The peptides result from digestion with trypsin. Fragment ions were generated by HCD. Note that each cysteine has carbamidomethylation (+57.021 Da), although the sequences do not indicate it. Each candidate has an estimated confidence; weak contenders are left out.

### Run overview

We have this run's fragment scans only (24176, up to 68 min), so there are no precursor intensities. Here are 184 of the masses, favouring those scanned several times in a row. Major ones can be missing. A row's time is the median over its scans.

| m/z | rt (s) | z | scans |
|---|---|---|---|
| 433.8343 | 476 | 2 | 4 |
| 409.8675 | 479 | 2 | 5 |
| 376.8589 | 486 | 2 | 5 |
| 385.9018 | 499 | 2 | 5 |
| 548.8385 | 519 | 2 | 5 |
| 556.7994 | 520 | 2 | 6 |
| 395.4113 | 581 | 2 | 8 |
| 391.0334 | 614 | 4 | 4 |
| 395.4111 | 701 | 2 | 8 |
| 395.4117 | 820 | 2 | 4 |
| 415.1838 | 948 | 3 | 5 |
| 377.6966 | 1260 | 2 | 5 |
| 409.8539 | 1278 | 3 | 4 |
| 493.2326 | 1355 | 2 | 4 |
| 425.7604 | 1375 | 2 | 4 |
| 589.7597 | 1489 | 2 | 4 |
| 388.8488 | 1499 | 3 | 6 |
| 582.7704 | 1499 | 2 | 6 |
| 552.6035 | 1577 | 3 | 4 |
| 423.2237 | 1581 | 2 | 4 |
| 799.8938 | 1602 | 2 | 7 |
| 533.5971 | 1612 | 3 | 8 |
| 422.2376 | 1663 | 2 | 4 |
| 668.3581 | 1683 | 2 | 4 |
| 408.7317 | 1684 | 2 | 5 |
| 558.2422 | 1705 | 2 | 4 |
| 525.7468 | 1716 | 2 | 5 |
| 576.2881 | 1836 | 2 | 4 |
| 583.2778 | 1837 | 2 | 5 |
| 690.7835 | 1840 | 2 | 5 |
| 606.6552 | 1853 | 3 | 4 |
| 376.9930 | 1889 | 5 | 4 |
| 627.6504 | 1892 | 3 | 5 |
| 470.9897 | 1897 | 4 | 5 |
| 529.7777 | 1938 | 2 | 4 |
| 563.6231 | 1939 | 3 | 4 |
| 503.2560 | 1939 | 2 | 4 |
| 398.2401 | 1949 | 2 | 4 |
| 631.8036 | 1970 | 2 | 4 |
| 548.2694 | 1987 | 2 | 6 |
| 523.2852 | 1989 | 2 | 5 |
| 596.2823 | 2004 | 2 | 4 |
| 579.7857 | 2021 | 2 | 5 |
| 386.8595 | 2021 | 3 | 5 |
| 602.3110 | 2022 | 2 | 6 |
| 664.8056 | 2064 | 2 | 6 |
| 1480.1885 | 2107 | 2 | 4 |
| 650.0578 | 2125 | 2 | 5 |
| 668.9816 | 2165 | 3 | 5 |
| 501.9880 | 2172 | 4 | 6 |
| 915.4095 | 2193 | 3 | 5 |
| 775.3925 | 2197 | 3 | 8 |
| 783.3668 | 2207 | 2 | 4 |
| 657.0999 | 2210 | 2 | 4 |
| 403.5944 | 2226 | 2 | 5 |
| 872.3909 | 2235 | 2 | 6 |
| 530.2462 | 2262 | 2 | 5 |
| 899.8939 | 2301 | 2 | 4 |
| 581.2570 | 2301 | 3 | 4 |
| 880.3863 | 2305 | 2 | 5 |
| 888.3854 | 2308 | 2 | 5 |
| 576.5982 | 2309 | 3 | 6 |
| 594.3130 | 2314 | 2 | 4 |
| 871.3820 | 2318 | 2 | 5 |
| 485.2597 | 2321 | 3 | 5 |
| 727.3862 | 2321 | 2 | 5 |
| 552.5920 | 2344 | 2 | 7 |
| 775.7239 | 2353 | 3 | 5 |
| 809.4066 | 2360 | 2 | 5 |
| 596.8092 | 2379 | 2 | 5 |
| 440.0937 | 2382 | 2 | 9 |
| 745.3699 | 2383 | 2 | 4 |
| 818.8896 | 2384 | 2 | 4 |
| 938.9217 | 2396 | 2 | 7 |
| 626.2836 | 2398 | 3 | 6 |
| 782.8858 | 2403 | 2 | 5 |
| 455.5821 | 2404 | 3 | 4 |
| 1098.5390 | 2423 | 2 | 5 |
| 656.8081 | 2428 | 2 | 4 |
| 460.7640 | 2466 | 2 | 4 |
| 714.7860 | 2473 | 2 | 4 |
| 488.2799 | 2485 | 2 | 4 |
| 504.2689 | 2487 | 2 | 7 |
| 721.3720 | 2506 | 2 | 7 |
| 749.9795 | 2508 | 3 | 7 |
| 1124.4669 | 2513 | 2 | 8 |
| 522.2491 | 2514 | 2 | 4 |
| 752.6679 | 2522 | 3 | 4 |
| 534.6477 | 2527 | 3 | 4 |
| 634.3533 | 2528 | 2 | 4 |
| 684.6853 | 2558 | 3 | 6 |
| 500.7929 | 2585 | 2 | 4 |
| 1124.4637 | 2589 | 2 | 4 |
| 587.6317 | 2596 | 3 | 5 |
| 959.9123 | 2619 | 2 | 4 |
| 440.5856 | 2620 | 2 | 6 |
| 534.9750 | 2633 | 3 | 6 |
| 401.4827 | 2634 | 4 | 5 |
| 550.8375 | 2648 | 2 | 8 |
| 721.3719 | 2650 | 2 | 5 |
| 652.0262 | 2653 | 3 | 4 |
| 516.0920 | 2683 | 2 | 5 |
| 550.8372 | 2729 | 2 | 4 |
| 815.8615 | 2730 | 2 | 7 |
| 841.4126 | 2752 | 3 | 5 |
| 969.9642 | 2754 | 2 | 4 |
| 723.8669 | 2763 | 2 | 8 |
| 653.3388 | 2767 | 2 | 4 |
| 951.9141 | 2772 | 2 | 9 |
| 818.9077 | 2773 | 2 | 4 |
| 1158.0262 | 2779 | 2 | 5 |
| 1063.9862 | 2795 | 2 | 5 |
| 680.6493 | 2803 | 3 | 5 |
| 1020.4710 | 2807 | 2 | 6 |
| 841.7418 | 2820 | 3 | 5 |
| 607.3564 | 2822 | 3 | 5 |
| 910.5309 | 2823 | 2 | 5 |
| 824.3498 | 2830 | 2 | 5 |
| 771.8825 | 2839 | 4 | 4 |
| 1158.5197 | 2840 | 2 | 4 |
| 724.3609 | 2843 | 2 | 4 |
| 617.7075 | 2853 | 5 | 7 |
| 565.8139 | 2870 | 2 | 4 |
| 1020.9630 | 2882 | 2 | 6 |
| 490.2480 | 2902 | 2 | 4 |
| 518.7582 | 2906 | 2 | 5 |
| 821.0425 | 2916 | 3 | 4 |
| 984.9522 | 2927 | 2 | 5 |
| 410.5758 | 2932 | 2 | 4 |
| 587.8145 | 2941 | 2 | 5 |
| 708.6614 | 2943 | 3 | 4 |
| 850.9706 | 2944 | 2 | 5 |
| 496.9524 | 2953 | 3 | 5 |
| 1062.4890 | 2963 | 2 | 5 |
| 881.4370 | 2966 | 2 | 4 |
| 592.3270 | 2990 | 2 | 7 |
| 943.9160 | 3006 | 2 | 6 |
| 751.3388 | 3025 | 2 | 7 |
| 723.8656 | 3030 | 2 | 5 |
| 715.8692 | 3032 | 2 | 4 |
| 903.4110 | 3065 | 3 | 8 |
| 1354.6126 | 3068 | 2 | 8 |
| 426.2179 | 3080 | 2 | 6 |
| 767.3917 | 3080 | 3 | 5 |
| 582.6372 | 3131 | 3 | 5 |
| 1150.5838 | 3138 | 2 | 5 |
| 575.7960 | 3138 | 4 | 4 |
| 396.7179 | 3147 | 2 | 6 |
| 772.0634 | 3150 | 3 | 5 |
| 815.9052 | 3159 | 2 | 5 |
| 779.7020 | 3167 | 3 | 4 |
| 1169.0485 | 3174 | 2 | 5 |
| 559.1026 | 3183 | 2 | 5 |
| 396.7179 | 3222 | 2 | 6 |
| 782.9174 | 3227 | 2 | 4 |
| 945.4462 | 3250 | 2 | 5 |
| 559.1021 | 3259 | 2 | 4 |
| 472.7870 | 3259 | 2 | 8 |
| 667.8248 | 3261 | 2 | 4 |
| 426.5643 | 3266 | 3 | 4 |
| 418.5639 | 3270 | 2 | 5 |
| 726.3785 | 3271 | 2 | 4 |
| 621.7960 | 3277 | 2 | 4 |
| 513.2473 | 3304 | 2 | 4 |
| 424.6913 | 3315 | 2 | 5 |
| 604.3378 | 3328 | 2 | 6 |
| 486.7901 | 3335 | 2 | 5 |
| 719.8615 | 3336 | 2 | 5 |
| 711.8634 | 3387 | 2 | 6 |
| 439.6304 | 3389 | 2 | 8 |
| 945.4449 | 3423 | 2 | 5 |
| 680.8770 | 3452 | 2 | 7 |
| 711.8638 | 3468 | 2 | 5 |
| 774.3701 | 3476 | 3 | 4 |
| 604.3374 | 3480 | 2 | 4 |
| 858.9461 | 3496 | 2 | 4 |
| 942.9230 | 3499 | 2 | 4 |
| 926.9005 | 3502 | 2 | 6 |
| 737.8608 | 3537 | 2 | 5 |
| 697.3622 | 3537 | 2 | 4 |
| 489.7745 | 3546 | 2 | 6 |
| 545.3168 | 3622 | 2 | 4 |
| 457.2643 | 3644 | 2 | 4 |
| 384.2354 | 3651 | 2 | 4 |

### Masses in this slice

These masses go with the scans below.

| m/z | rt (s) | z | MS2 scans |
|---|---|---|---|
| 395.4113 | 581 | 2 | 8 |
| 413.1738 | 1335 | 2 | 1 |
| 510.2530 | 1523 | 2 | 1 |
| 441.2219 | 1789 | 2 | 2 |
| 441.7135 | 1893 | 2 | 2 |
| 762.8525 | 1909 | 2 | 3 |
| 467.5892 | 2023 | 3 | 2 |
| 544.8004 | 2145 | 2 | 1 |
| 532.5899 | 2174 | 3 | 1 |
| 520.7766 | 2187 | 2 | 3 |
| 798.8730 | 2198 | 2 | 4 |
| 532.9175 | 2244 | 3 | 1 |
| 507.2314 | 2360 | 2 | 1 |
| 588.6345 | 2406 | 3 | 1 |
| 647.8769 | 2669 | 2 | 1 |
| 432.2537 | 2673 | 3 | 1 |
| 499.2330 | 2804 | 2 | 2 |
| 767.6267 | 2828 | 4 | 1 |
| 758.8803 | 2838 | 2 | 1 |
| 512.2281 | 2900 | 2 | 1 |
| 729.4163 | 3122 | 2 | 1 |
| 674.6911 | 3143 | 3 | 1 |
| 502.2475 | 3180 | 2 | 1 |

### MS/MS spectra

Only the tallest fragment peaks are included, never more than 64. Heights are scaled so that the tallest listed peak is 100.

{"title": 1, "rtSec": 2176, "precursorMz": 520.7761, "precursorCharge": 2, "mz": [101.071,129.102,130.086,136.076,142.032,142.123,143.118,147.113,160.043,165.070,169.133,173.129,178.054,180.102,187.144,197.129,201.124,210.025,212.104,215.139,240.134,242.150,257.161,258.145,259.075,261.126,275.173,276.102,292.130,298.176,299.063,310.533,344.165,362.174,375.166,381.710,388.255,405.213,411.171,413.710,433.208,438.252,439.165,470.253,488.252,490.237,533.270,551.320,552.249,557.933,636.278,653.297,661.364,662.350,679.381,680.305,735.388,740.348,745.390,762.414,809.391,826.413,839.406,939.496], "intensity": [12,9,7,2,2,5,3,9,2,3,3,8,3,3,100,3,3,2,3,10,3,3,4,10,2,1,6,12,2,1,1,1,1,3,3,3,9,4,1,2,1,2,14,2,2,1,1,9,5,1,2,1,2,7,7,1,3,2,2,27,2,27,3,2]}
Putative IDs:
1. TIM(ox)QYLQK [0.99]
Ions assigned: imm. Q at 101.071; y1-H2O at 129.102; y1-NH3 at 130.086; imm. Y at 136.076; y1 at 147.113; a2 at 187.144; b2-H2O at 197.129; b2 at 215.139; internal-LQ at 242.150; y2-H2O at 257.161; y2-NH3 at 258.145; internal-IM(ox) at 261.126; y2 at 275.173; internal-M(ox)Q at 276.102; internal-QY at 292.130; b3-CH4SO at 298.176; b3-H2O at 344.165; b3 at 362.174; y6-CH4SO++ at 381.710; y3 at 388.255; internal-QYL at 405.213; y6++ at 413.710; y7-CH4SO++ at 438.252; internal-M(ox)QY at 439.165; y7++ at 470.253; b4 at 490.237; internal-QYLQ at 533.270; y4 at 551.320; internal-IM(ox)QY at 552.249; b5-NH3 at 636.278; b5 at 653.297; y5-NH3 at 662.350; y5 at 679.381; y6-CH4SO at 762.414; y6-NH3 at 809.391; y6 at 826.413; y7 at 939.496

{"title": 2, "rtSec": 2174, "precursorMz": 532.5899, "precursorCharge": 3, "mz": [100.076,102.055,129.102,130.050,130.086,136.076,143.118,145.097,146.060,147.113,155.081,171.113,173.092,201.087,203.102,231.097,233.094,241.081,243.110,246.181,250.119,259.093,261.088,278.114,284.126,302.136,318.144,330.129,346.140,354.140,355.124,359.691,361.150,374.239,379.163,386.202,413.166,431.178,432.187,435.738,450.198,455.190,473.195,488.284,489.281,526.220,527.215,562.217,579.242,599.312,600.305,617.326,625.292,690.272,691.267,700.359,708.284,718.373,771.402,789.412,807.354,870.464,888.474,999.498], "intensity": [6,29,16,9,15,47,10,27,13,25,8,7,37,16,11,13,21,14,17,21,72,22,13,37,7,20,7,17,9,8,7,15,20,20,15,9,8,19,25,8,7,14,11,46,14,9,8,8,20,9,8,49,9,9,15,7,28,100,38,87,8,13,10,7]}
Putative IDs:
1. NYTAEEVATENGAVK [0.99]
Ions assigned: imm. E at 102.055; y1-H2O at 129.102; y1-NH3 at 130.086; imm. Y at 136.076; internal-VA-CO at 143.118; internal-TA-CO at 145.097; y1 at 147.113; internal-TA-H2O at 155.081; internal-VA at 171.113; internal-TA at 173.092; internal-AE at 201.087; internal-TE-CO at 203.102; internal-TE at 231.097; internal-EE-H2O at 241.081; internal-NGA at 243.110; y2 at 246.181; a2 at 250.119; internal-EE at 259.093; b2-NH3 at 261.088; b2 at 278.114; internal-TAE-H2O at 284.126; internal-TAE at 302.136; internal-AEE at 330.129; y7++ at 359.691; b3-H2O at 361.150; y4 at 374.239; b3 at 379.163; y8-H2O++ at 386.202; internal-TAEE at 431.178; b4-H2O at 432.187; y9-H2O++ at 435.738; b4 at 450.198; y5 at 488.284; b5-NH3 at 562.217; b5 at 579.242; y6-H2O at 599.312; y6-NH3 at 600.305; y6 at 617.326; b6-H2O at 690.272; y7-H2O at 700.359; b6 at 708.284; y7 at 718.373; y8-H2O at 771.402; y8 at 789.412; b7 at 807.354; y9-H2O at 870.464; y9 at 888.474

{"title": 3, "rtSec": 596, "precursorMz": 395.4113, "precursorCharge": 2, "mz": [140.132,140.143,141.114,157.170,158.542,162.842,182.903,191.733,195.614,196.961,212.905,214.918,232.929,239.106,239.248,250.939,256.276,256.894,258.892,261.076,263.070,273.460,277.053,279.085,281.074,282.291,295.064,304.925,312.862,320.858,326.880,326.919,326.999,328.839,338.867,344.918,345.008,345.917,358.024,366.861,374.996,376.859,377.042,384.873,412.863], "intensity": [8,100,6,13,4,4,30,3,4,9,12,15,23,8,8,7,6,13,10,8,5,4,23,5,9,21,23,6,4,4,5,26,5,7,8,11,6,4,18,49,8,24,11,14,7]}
Putative IDs: no confident match

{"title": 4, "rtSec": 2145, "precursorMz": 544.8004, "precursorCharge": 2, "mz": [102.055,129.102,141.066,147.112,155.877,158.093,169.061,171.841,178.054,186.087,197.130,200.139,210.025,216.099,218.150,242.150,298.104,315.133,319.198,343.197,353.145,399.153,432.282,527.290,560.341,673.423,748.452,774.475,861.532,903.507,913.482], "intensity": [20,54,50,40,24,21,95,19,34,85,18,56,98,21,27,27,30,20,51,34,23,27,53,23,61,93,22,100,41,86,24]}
Putative IDs:
1. ANETLQLTAK [0.99]
Ions assigned: imm. E at 102.055; y1-H2O at 129.102; y1 at 147.112; a2 at 158.093; b2-NH3 at 169.061; b2 at 186.087; y2-H2O at 200.139; y2 at 218.150; internal-LQ at 242.150; b3-NH3 at 298.104; b3 at 315.133; y3 at 319.198; internal-TLQ at 343.197; b4-NH3 at 399.153; y4 at 432.282; y5 at 560.341; y6 at 673.423; y7 at 774.475; y8 at 903.507

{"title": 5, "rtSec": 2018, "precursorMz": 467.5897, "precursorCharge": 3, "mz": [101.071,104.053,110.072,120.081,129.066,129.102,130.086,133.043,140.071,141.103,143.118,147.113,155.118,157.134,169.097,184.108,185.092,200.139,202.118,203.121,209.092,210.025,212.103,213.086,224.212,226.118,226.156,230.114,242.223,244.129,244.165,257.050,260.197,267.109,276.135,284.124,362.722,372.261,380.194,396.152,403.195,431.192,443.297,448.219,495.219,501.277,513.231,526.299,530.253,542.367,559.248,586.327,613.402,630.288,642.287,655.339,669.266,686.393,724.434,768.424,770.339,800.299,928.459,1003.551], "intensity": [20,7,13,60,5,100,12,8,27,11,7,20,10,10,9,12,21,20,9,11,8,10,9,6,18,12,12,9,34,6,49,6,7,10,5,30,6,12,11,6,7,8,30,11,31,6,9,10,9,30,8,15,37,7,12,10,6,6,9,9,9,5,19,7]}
Putative IDs:
1. QTPADFQAVAKPK [0.99]
Ions assigned: a1 at 101.071; imm. F at 120.081; y1-H2O at 129.102; y1-NH3 at 130.086; internal-PA-CO at 141.103; y1 at 147.113; internal-PA at 169.097; internal-AK at 200.139; a2 at 202.118; b2-H2O at 212.103; b2-NH3 at 213.086; y2-H2O at 226.156; b2 at 230.114; y2 at 244.165; internal-FQ at 276.135; internal-PAD at 284.124; y7-NH3++ at 362.722; y3 at 372.261; b4-H2O at 380.194; internal-PADF at 431.192; y4 at 443.297; b5-H2O at 495.219; b5 at 513.231; y5 at 542.367; internal-PADFQ at 559.248; y11++ at 586.327; y6 at 613.402; internal-PADFQA at 630.288; b6-H2O at 642.287; y7-NH3 at 724.434; b7-H2O at 770.339; y9 at 1003.551
Looks chimeric with: DKVMCIEHEIK (3+), giving b2 at 244.129; y2 at 260.197; y4 at 526.299; y5 at 655.339; y6 at 768.424; y7 at 928.459

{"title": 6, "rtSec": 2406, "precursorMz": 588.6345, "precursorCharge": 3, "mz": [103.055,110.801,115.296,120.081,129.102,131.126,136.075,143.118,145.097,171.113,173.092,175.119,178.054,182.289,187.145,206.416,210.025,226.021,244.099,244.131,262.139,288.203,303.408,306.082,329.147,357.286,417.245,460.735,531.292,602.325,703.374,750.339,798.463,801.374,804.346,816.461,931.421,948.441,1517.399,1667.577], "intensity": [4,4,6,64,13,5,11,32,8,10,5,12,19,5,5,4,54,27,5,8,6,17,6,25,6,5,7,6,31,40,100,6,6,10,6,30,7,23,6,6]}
Putative IDs:
1. AVDKDQSGFITANELR [0.99]
Ions assigned: imm. F at 120.081; a2 at 143.118; internal-TA-CO at 145.097; b2 at 171.113; internal-TA at 173.092; y1 at 175.119; internal-DK at 244.131; y2 at 288.203; y3 at 417.245; y4 at 531.292; y5 at 602.325; y6 at 703.374; b8 at 801.374; y7 at 816.461; b9-NH3 at 931.421; b9 at 948.441

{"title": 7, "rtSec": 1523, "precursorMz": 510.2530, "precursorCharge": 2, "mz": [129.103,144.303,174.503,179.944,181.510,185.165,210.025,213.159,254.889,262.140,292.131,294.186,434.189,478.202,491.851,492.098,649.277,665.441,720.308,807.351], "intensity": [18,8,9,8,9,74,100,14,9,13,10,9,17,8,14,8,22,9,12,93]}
Putative IDs:
1. LVSASQGDDK [0.99]
Ions assigned: y1-H2O at 129.103; a2 at 185.165; b2 at 213.159; y2 at 262.140; y4 at 434.189; y6 at 649.277; y7 at 720.308; y8 at 807.351

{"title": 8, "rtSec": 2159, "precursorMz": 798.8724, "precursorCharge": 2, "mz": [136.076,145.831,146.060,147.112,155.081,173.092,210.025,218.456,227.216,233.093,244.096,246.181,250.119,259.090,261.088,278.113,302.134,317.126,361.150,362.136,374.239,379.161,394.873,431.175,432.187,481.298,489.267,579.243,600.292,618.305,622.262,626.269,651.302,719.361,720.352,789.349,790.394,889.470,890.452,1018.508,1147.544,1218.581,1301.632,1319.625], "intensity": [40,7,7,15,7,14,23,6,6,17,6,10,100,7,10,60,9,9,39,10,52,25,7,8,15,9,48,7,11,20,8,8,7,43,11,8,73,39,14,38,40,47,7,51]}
Compared with scan 2, this peptide measures about 0.98 Da heavier. Shared peaks include that scan's b2, b3, b5, y1, y2 and y4. Moved by the same mass: that scan's y5 to 489.267, y6 to 618.305, y7 to 719.361, y8 to 790.394, y9 to 889.470.
Putative IDs:
1. NYTAEEVATEN(deam)GAVK [0.99]
Ions assigned: imm. Y at 136.076; y1 at 147.112; internal-TA-H2O at 155.081; internal-TA at 173.092; y2 at 246.181; a2 at 250.119; internal-EE at 259.090; b2-NH3 at 261.088; b2 at 278.113; internal-TAE at 302.134; b3-H2O at 361.150; b3-NH3 at 362.136; y4 at 374.239; b3 at 379.161; internal-TAEE at 431.175; b4-H2O at 432.187; y5 at 489.267; b5 at 579.243; y6-H2O at 600.292; y6 at 618.305; y7 at 719.361; b7-H2O at 789.349; y8 at 790.394; y9 at 889.470; y10 at 1018.508; y11 at 1147.544; y12 at 1218.581; y13-H2O at 1301.632; y13 at 1319.625

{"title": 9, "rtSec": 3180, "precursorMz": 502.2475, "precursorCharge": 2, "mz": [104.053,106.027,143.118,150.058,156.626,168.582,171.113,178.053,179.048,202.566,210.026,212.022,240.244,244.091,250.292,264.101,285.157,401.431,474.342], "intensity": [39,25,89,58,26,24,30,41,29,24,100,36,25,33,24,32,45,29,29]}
Putative IDs:
1. GLNVDQLNM [0.98]
Ions assigned: imm. M at 104.053; a2 at 143.118; y1 at 150.058; b2 at 171.113; y2 at 264.101; b3 at 285.157

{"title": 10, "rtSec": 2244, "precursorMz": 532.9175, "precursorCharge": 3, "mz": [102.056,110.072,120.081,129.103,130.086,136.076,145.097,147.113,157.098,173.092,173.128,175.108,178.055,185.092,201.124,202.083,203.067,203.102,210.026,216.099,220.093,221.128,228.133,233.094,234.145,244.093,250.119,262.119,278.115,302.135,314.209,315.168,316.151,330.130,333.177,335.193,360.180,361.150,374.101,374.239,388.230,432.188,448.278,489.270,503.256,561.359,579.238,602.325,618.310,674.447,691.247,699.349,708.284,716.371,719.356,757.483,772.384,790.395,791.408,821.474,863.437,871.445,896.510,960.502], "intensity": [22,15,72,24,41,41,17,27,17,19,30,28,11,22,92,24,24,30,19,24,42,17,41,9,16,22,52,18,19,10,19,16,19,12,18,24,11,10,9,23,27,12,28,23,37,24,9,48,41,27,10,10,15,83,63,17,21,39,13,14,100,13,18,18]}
Same neutral mass as scan 8, in a different charge state. Recurring here: that scan's b2, b5, y1, y4, y5, y6, y7 and y8.
Putative IDs:
1. NYTAEEVATEN(deam)GAVK [0.99]
Ions assigned: imm. E at 102.056; y1-H2O at 129.103; y1-NH3 at 130.086; imm. Y at 136.076; y1 at 147.113; internal-GAV at 228.133; internal-N(deam)GA at 244.093; a2 at 250.119; b2 at 278.115; internal-TAE at 302.135; internal-AEE at 330.130; y7++ at 360.180; b3-H2O at 361.150; y4 at 374.239; b4-H2O at 432.188; y5 at 489.270; b5 at 579.238; y6 at 618.310; b6-NH3 at 691.247; b6 at 708.284; y7 at 719.356; y8-H2O at 772.384; y8 at 790.395; y9-H2O at 871.445

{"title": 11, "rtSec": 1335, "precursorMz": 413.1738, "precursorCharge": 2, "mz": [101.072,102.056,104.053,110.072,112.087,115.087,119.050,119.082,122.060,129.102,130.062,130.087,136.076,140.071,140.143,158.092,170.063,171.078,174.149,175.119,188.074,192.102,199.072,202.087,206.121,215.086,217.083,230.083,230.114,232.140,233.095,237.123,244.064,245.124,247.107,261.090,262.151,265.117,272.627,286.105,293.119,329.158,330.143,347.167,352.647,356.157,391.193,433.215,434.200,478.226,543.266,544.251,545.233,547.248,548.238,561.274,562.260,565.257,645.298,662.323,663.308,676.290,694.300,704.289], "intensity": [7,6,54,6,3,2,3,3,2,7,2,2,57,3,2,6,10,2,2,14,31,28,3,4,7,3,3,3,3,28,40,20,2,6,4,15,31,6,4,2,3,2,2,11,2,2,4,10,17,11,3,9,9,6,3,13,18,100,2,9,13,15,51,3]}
Putative IDs:
1. MESSESR [0.99]
Ions assigned: imm. E at 102.056; imm. M at 104.053; imm. R-NH3 at 112.087; y1-NH3 at 158.092; y1 at 175.119; internal-ES-H2O at 199.072; internal-ES at 217.083; a2 at 233.095; y2-NH3 at 245.124; b2 at 261.090; y2 at 262.151; y3 at 391.193; y4 at 478.226; y5-H2O at 547.248; y5 at 565.257; y6-H2O at 676.290; y6 at 694.300

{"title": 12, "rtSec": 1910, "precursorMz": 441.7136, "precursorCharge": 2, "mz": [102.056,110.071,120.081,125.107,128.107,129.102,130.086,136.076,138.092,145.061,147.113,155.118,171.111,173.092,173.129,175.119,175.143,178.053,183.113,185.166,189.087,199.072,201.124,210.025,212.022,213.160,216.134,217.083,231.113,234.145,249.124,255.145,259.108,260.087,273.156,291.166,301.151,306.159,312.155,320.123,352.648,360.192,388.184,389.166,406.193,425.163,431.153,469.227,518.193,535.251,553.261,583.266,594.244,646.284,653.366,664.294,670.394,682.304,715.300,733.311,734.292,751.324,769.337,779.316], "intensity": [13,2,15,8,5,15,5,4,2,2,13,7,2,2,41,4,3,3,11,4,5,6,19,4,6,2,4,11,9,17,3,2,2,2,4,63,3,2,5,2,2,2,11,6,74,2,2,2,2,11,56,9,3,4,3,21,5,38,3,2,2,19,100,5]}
Putative IDs:
1. LSEFN(deam)GSK [0.95]
Ions assigned: imm. E at 102.056; imm. F at 120.081; y1-H2O at 129.102; y1-NH3 at 130.086; internal-GS at 145.061; y1 at 147.113; a2 at 173.129; b2-H2O at 183.113; internal-SE-CO at 189.087; internal-SE-H2O at 199.072; b2 at 201.124; y2-H2O at 216.134; internal-SE at 217.083; y2 at 234.145; internal-N(deam)GS at 260.087; y3-H2O at 273.156; y3 at 291.166; b3-H2O at 312.155; internal-FN(deam)G at 320.123; y4-H2O at 388.184; y4-NH3 at 389.166; y4 at 406.193; y5-H2O at 535.251; y5 at 553.261; y6-H2O at 664.294; y6 at 682.304; y7-H2O at 751.324; y7 at 769.337

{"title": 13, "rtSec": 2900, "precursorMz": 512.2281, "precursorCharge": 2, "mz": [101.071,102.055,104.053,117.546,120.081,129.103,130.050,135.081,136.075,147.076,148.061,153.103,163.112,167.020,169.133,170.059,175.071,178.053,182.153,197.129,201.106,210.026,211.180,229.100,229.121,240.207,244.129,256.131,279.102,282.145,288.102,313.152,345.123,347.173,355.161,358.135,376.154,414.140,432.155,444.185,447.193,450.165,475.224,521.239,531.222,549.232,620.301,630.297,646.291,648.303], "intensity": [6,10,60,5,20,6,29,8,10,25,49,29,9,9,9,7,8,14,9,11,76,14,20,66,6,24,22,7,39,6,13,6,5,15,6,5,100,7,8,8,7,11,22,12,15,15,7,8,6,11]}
Putative IDs:
1. SSMSGVVPME [0.99]
Ions assigned: imm. E at 102.055; imm. M at 104.053; y1-H2O at 130.050; a2 at 147.076; y1 at 148.061; internal-VP-CO at 169.133; b2 at 175.071; internal-VP at 197.129; internal-PM-CO at 201.106; internal-PM at 229.100; internal-SGV at 244.129; y2 at 279.102; b3-H2O at 288.102; y3 at 376.154; b5-H2O at 432.155; b5 at 450.165; y4 at 475.224; a6 at 521.239; b6-H2O at 531.222; b6 at 549.232; b7-H2O at 630.297; b7 at 648.303

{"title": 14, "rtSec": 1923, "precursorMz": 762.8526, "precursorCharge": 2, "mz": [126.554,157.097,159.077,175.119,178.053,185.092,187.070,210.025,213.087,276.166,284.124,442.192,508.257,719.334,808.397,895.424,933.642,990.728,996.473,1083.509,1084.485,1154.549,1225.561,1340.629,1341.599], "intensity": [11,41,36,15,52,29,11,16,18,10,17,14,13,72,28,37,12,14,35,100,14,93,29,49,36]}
Putative IDs:
1. SPN(deam)AASTSSNVTMTR [0.98]
Ions assigned: a2 at 157.097; internal-AS at 159.077; y1 at 175.119; b2 at 185.092; internal-N(deam)A at 187.070; internal-PN(deam) at 213.087; y2 at 276.166; internal-PN(deam)A at 284.124; b5 at 442.192; y4 at 508.257; y14++ at 719.334; y7 at 808.397; y8 at 895.424; y9 at 996.473; y10 at 1083.509; y11 at 1154.549; y13 at 1340.629

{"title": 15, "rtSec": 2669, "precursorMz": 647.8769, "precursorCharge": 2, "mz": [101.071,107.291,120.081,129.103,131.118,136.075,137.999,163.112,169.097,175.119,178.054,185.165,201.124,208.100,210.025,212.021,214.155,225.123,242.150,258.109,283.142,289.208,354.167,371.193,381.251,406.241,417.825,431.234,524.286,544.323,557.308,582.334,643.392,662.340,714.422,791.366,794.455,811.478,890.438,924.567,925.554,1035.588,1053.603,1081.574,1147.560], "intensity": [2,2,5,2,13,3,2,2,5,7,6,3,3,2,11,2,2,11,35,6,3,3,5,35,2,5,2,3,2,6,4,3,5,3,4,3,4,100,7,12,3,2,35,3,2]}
Putative IDs:
1. LQELPAVIQQR [0.99]
Ions assigned: imm. Q at 101.071; internal-PA at 169.097; y1 at 175.119; a2 at 214.155; b2-NH3 at 225.123; b2 at 242.150; internal-QE at 258.109; b3-NH3 at 354.167; b3 at 371.193; internal-LPAV at 381.251; y7++ at 406.241; y3 at 431.234; y4 at 544.323; y10-H2O++ at 582.334; y5 at 643.392; y6 at 714.422; y7-NH3 at 794.455; y7 at 811.478; y8 at 924.567; y9-H2O at 1035.588; y9 at 1053.603

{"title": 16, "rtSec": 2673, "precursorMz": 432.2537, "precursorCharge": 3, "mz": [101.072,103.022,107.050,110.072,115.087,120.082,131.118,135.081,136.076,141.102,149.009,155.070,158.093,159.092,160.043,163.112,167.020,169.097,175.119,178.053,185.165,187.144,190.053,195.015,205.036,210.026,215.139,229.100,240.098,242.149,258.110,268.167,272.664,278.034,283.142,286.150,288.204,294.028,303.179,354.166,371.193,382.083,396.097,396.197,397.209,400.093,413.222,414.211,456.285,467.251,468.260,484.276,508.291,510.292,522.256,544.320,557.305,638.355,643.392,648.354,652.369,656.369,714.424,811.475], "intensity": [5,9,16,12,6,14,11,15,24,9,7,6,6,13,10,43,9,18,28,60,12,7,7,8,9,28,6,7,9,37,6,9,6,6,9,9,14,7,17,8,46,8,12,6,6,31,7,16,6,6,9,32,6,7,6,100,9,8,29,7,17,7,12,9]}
The same neutral mass as scan 15, in a different charge state and at about the same time. Shared peaks include scan 15's b2, b3, y1, y4, y5, y6 and y7.
Putative IDs:
1. LQELPAVIQQR [0.99]
Ions assigned: imm. Q at 101.072; internal-PA-CO at 141.102; y1-NH3 at 158.093; internal-PA at 169.097; y1 at 175.119; internal-QE-H2O at 240.098; b2 at 242.149; internal-QE at 258.110; internal-PAV at 268.167; y4++ at 272.664; y2-NH3 at 286.150; y2 at 303.179; b3-NH3 at 354.166; b3 at 371.193; y3-H2O at 413.222; y3-NH3 at 414.211; a4 at 456.285; b4-NH3 at 467.251; b4 at 484.276; y4 at 544.320; y5 at 643.392; b6 at 652.369; y6 at 714.424; y7 at 811.475

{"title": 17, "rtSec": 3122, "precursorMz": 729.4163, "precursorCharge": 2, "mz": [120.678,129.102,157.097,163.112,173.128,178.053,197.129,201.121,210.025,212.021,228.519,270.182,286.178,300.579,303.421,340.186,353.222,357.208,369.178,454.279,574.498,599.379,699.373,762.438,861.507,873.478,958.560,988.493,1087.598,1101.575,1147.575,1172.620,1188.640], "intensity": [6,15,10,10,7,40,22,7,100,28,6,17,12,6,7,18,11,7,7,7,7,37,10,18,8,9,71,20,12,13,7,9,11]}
Putative IDs:
1. GVLTEPVYPEIIK [0.99]
Ions assigned: a2 at 129.102; b2 at 157.097; b3 at 270.182; internal-PEI at 340.186; b4-H2O at 353.222; y5 at 599.379; internal-PVYPEI at 699.373; y6 at 762.438; y7 at 861.507; y8 at 958.560; y9 at 1087.598; y10 at 1188.640

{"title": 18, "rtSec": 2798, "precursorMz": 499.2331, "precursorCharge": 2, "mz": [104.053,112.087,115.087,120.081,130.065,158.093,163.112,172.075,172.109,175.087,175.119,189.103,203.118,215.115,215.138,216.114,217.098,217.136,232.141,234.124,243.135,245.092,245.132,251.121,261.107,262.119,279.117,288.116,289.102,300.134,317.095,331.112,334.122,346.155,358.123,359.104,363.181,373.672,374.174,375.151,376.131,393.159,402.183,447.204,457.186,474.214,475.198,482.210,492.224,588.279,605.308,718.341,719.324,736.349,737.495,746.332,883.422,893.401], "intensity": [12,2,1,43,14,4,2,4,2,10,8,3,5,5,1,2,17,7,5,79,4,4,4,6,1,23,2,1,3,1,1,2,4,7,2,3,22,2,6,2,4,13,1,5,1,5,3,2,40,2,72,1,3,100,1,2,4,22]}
Putative IDs:
1. NFMIEMGR [0.99]
Ions assigned: imm. M at 104.053; imm. R-NH3 at 112.087; imm. F at 120.081; y1-NH3 at 158.093; y1 at 175.119; y2-NH3 at 215.115; internal-IE-CO at 215.138; internal-MI-CO at 217.136; y2 at 232.141; a2 at 234.124; internal-IE at 243.135; b2-NH3 at 245.092; internal-MI at 245.132; internal-FM-CO at 251.121; b2 at 262.119; internal-FM at 279.117; y3-NH3 at 346.155; y3 at 363.181; internal-MIE at 374.174; b3-H2O at 375.151; b3-NH3 at 376.131; b3 at 393.159; y4-H2O at 474.214; y4-NH3 at 475.198; y4 at 492.224; y5-NH3 at 588.279; y5 at 605.308; y6-H2O at 718.341; y6-NH3 at 719.324; y6 at 736.349; y7 at 883.422

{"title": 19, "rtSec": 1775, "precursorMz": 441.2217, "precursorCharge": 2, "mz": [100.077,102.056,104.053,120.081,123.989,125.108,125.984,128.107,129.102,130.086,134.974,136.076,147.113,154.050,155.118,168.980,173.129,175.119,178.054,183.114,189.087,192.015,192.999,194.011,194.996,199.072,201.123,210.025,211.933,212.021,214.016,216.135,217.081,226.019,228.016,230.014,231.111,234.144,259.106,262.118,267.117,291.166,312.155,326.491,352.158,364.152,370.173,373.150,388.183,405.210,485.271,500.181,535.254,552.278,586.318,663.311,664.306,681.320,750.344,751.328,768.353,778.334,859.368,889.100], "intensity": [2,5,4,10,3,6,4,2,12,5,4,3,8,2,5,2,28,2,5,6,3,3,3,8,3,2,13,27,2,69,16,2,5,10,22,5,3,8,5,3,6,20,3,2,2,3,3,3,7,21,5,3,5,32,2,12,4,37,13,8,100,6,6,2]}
Compared with scan 12, this peptide measures about 0.98 Da lighter. The peaks in common include scan 12's b2, y1, y2 and y3. Shifted by that mass: that scan's y4 to 405.210, y5 to 552.278, y6 to 681.320, y7 to 768.353.
Putative IDs:
1. LSEFNGSK [0.85]
2. ISEFNGSK [0.15]
Ions assigned for the leading candidate: imm. E at 102.056; imm. F at 120.081; y1-H2O at 129.102; y1-NH3 at 130.086; y1 at 147.113; a2 at 173.129; b2-H2O at 183.114; internal-SE-CO at 189.087; internal-SE-H2O at 199.072; b2 at 201.123; y2-H2O at 216.135; internal-SE at 217.081; y2 at 234.144; internal-NGS at 259.106; internal-FN at 262.118; y3 at 291.166; b3-H2O at 312.155; internal-SEF at 364.152; y4-NH3 at 388.183; y4 at 405.210; y5-NH3 at 535.254; y5 at 552.278; y6-H2O at 663.311; y6 at 681.320; y7-H2O at 750.344; y7-NH3 at 751.328; y7 at 768.353

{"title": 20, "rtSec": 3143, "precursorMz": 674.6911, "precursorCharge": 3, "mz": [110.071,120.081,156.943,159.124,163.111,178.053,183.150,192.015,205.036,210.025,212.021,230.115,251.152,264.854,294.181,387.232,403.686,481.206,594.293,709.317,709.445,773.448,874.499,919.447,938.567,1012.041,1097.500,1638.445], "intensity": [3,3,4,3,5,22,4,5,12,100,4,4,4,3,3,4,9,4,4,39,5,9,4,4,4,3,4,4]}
Putative IDs:
1. HLDDIDPLTGATPLM(ox)VAVK [0.90]
Ions assigned: imm. H at 110.071; internal-TGA at 230.115; b2 at 251.152; y7++ at 387.232; b7++ at 403.686; b4 at 481.206; b5 at 594.293; b6 at 709.317; y7 at 773.448; y8 at 874.499; b8 at 919.447; y10-CH4SO at 938.567

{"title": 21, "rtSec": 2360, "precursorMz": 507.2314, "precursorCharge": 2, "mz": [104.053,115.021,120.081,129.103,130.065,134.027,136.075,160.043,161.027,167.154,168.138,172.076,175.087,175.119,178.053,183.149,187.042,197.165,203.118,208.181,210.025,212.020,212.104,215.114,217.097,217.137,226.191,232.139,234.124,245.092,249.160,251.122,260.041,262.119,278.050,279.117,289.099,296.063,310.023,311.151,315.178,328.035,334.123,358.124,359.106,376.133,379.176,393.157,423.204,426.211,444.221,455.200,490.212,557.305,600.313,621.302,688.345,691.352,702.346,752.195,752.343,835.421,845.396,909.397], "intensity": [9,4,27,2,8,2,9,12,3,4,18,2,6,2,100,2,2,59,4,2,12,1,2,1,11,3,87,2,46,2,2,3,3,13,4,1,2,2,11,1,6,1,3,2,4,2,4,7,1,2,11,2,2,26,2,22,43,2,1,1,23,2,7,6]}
Compared with scan 18, the neutral mass is about 16.00 Da heavier. Recurring here: that scan's b2, b3, y1 and y2. Moved by the same mass: that scan's y3 to 379.176, y5 to 621.302, y6 to 752.343.
Putative IDs:
1. NFMIEM(ox)GR [0.99]
Ions assigned: imm. M at 104.053; imm. F at 120.081; y1 at 175.119; y2-NH3 at 215.114; y2 at 232.139; a2 at 234.124; b2-NH3 at 245.092; b2 at 262.119; y5++ at 311.151; y3-CH4SO at 315.178; b3-NH3 at 376.133; y3 at 379.176; b3 at 393.157; y4-CH4SO at 444.221; y4-H2O at 490.212; y5-CH4SO at 557.305; y5 at 621.302; y6-CH4SO at 688.345; y6 at 752.343

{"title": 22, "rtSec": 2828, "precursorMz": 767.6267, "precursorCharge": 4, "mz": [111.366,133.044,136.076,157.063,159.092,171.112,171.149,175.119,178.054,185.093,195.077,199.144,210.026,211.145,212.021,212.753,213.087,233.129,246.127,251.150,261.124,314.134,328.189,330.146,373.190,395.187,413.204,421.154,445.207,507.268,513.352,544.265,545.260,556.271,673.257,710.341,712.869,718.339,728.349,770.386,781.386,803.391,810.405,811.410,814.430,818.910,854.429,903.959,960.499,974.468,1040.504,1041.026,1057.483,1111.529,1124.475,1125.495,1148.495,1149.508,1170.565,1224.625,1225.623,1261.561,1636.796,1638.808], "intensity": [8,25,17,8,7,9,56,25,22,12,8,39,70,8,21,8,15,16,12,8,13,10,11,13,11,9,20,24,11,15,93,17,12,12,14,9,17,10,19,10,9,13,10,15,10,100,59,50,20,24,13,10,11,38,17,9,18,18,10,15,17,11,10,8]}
Putative IDs:
1. VVETDPSPYCIVAPDTVIHCEGDPIKR [0.99]
Ions assigned: imm. C(cam) at 133.044; imm. Y at 136.076; internal-VA at 171.112; a2 at 171.149; y1 at 175.119; internal-PS at 185.093; b2 at 199.144; internal-PI at 211.145; internal-DP at 213.087; internal-PY-CO at 233.129; internal-IH at 251.150; internal-PY at 261.124; internal-TDP at 314.134; b3 at 328.189; internal-CIV at 373.190; internal-PDTV at 413.204; internal-PYC at 421.154; internal-PSPY at 445.207; y4 at 513.352; b5 at 544.265; y9++ at 556.271; b7-H2O at 710.341; y12++ at 712.869; b7 at 728.349; y13++ at 770.386; y14-NH3++ at 810.405; y7 at 814.430; y14++ at 818.910; y15++ at 854.429; y16++ at 903.959; y17++ at 960.499; y8 at 974.468; y18++ at 1040.504; y9 at 1111.529; b10 at 1148.495; b10 M+1 at 1149.508; y20++ at 1170.565; y10 at 1224.625; y10 M+1 at 1225.623; b11 at 1261.561; y14 at 1636.796

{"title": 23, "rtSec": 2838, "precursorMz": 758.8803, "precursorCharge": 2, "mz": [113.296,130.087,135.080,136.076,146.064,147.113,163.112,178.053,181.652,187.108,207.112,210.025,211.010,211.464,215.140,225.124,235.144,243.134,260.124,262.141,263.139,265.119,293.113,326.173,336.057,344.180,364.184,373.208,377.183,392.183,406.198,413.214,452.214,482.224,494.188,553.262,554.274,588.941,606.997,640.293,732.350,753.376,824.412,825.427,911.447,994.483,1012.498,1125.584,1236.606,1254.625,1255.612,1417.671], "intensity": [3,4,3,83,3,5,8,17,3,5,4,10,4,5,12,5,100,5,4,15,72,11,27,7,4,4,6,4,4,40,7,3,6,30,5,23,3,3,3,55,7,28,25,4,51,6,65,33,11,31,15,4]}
Putative IDs:
1. VYELTSAISAGYDK [0.99]
Ions assigned: y1-NH3 at 130.087; imm. Y at 136.076; y1 at 147.113; internal-LT at 215.140; internal-EL-H2O at 225.124; a2 at 235.144; internal-EL at 243.134; internal-TSA at 260.124; y2 at 262.141; b2 at 263.139; internal-YE-CO at 265.119; internal-YE at 293.113; internal-ELT-H2O at 326.173; internal-ELT at 344.180; a3 at 364.184; internal-LTSA at 373.208; b3 at 392.183; internal-YEL at 406.198; y4 at 482.224; y5 at 553.262; y6 at 640.293; y7 at 753.376; y8 at 824.412; y9 at 911.447; y10-H2O at 994.483; y10 at 1012.498; y11 at 1125.584; y12-H2O at 1236.606; y12 at 1254.625; b12 at 1255.612; y13 at 1417.671

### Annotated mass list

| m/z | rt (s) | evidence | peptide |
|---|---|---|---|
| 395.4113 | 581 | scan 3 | no label |
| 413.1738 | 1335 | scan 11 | MESSESR |
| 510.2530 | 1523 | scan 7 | LVSASQGDDK |
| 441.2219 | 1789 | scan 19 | LSEFNGSK |
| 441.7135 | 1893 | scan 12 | LSEFN(deam)GSK |
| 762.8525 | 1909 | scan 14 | SPN(deam)AASTSSNVTMTR |
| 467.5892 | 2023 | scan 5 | QTPADFQAVAKPK |
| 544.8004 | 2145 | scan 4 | ANETLQLTAK |
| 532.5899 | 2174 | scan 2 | NYTAEEVATENGAVK |
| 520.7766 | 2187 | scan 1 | TIM(ox)QYLQK |
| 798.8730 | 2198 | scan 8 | NYTAEEVATEN(deam)GAVK |
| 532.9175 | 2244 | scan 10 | NYTAEEVATEN(deam)GAVK |
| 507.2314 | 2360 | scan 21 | NFMIEM(ox)GR |
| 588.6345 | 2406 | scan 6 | AVDKDQSGFITANELR |
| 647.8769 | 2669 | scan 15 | LQELPAVIQQR |
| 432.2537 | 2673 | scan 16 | LQELPAVIQQR |
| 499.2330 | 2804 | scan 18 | NFMIEMGR |
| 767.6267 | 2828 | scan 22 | VVETDPSPYCIVAPDTVIHCEGDPIKR |
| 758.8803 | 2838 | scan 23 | VYELTSAISAGYDK |
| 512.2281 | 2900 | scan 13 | SSMSGVVPME |
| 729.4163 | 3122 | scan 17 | GVLTEPVYPEIIK |
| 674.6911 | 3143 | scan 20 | HLDDIDPLTGATPLM(ox)VAVK |
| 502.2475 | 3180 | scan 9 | GLNVDQLNM |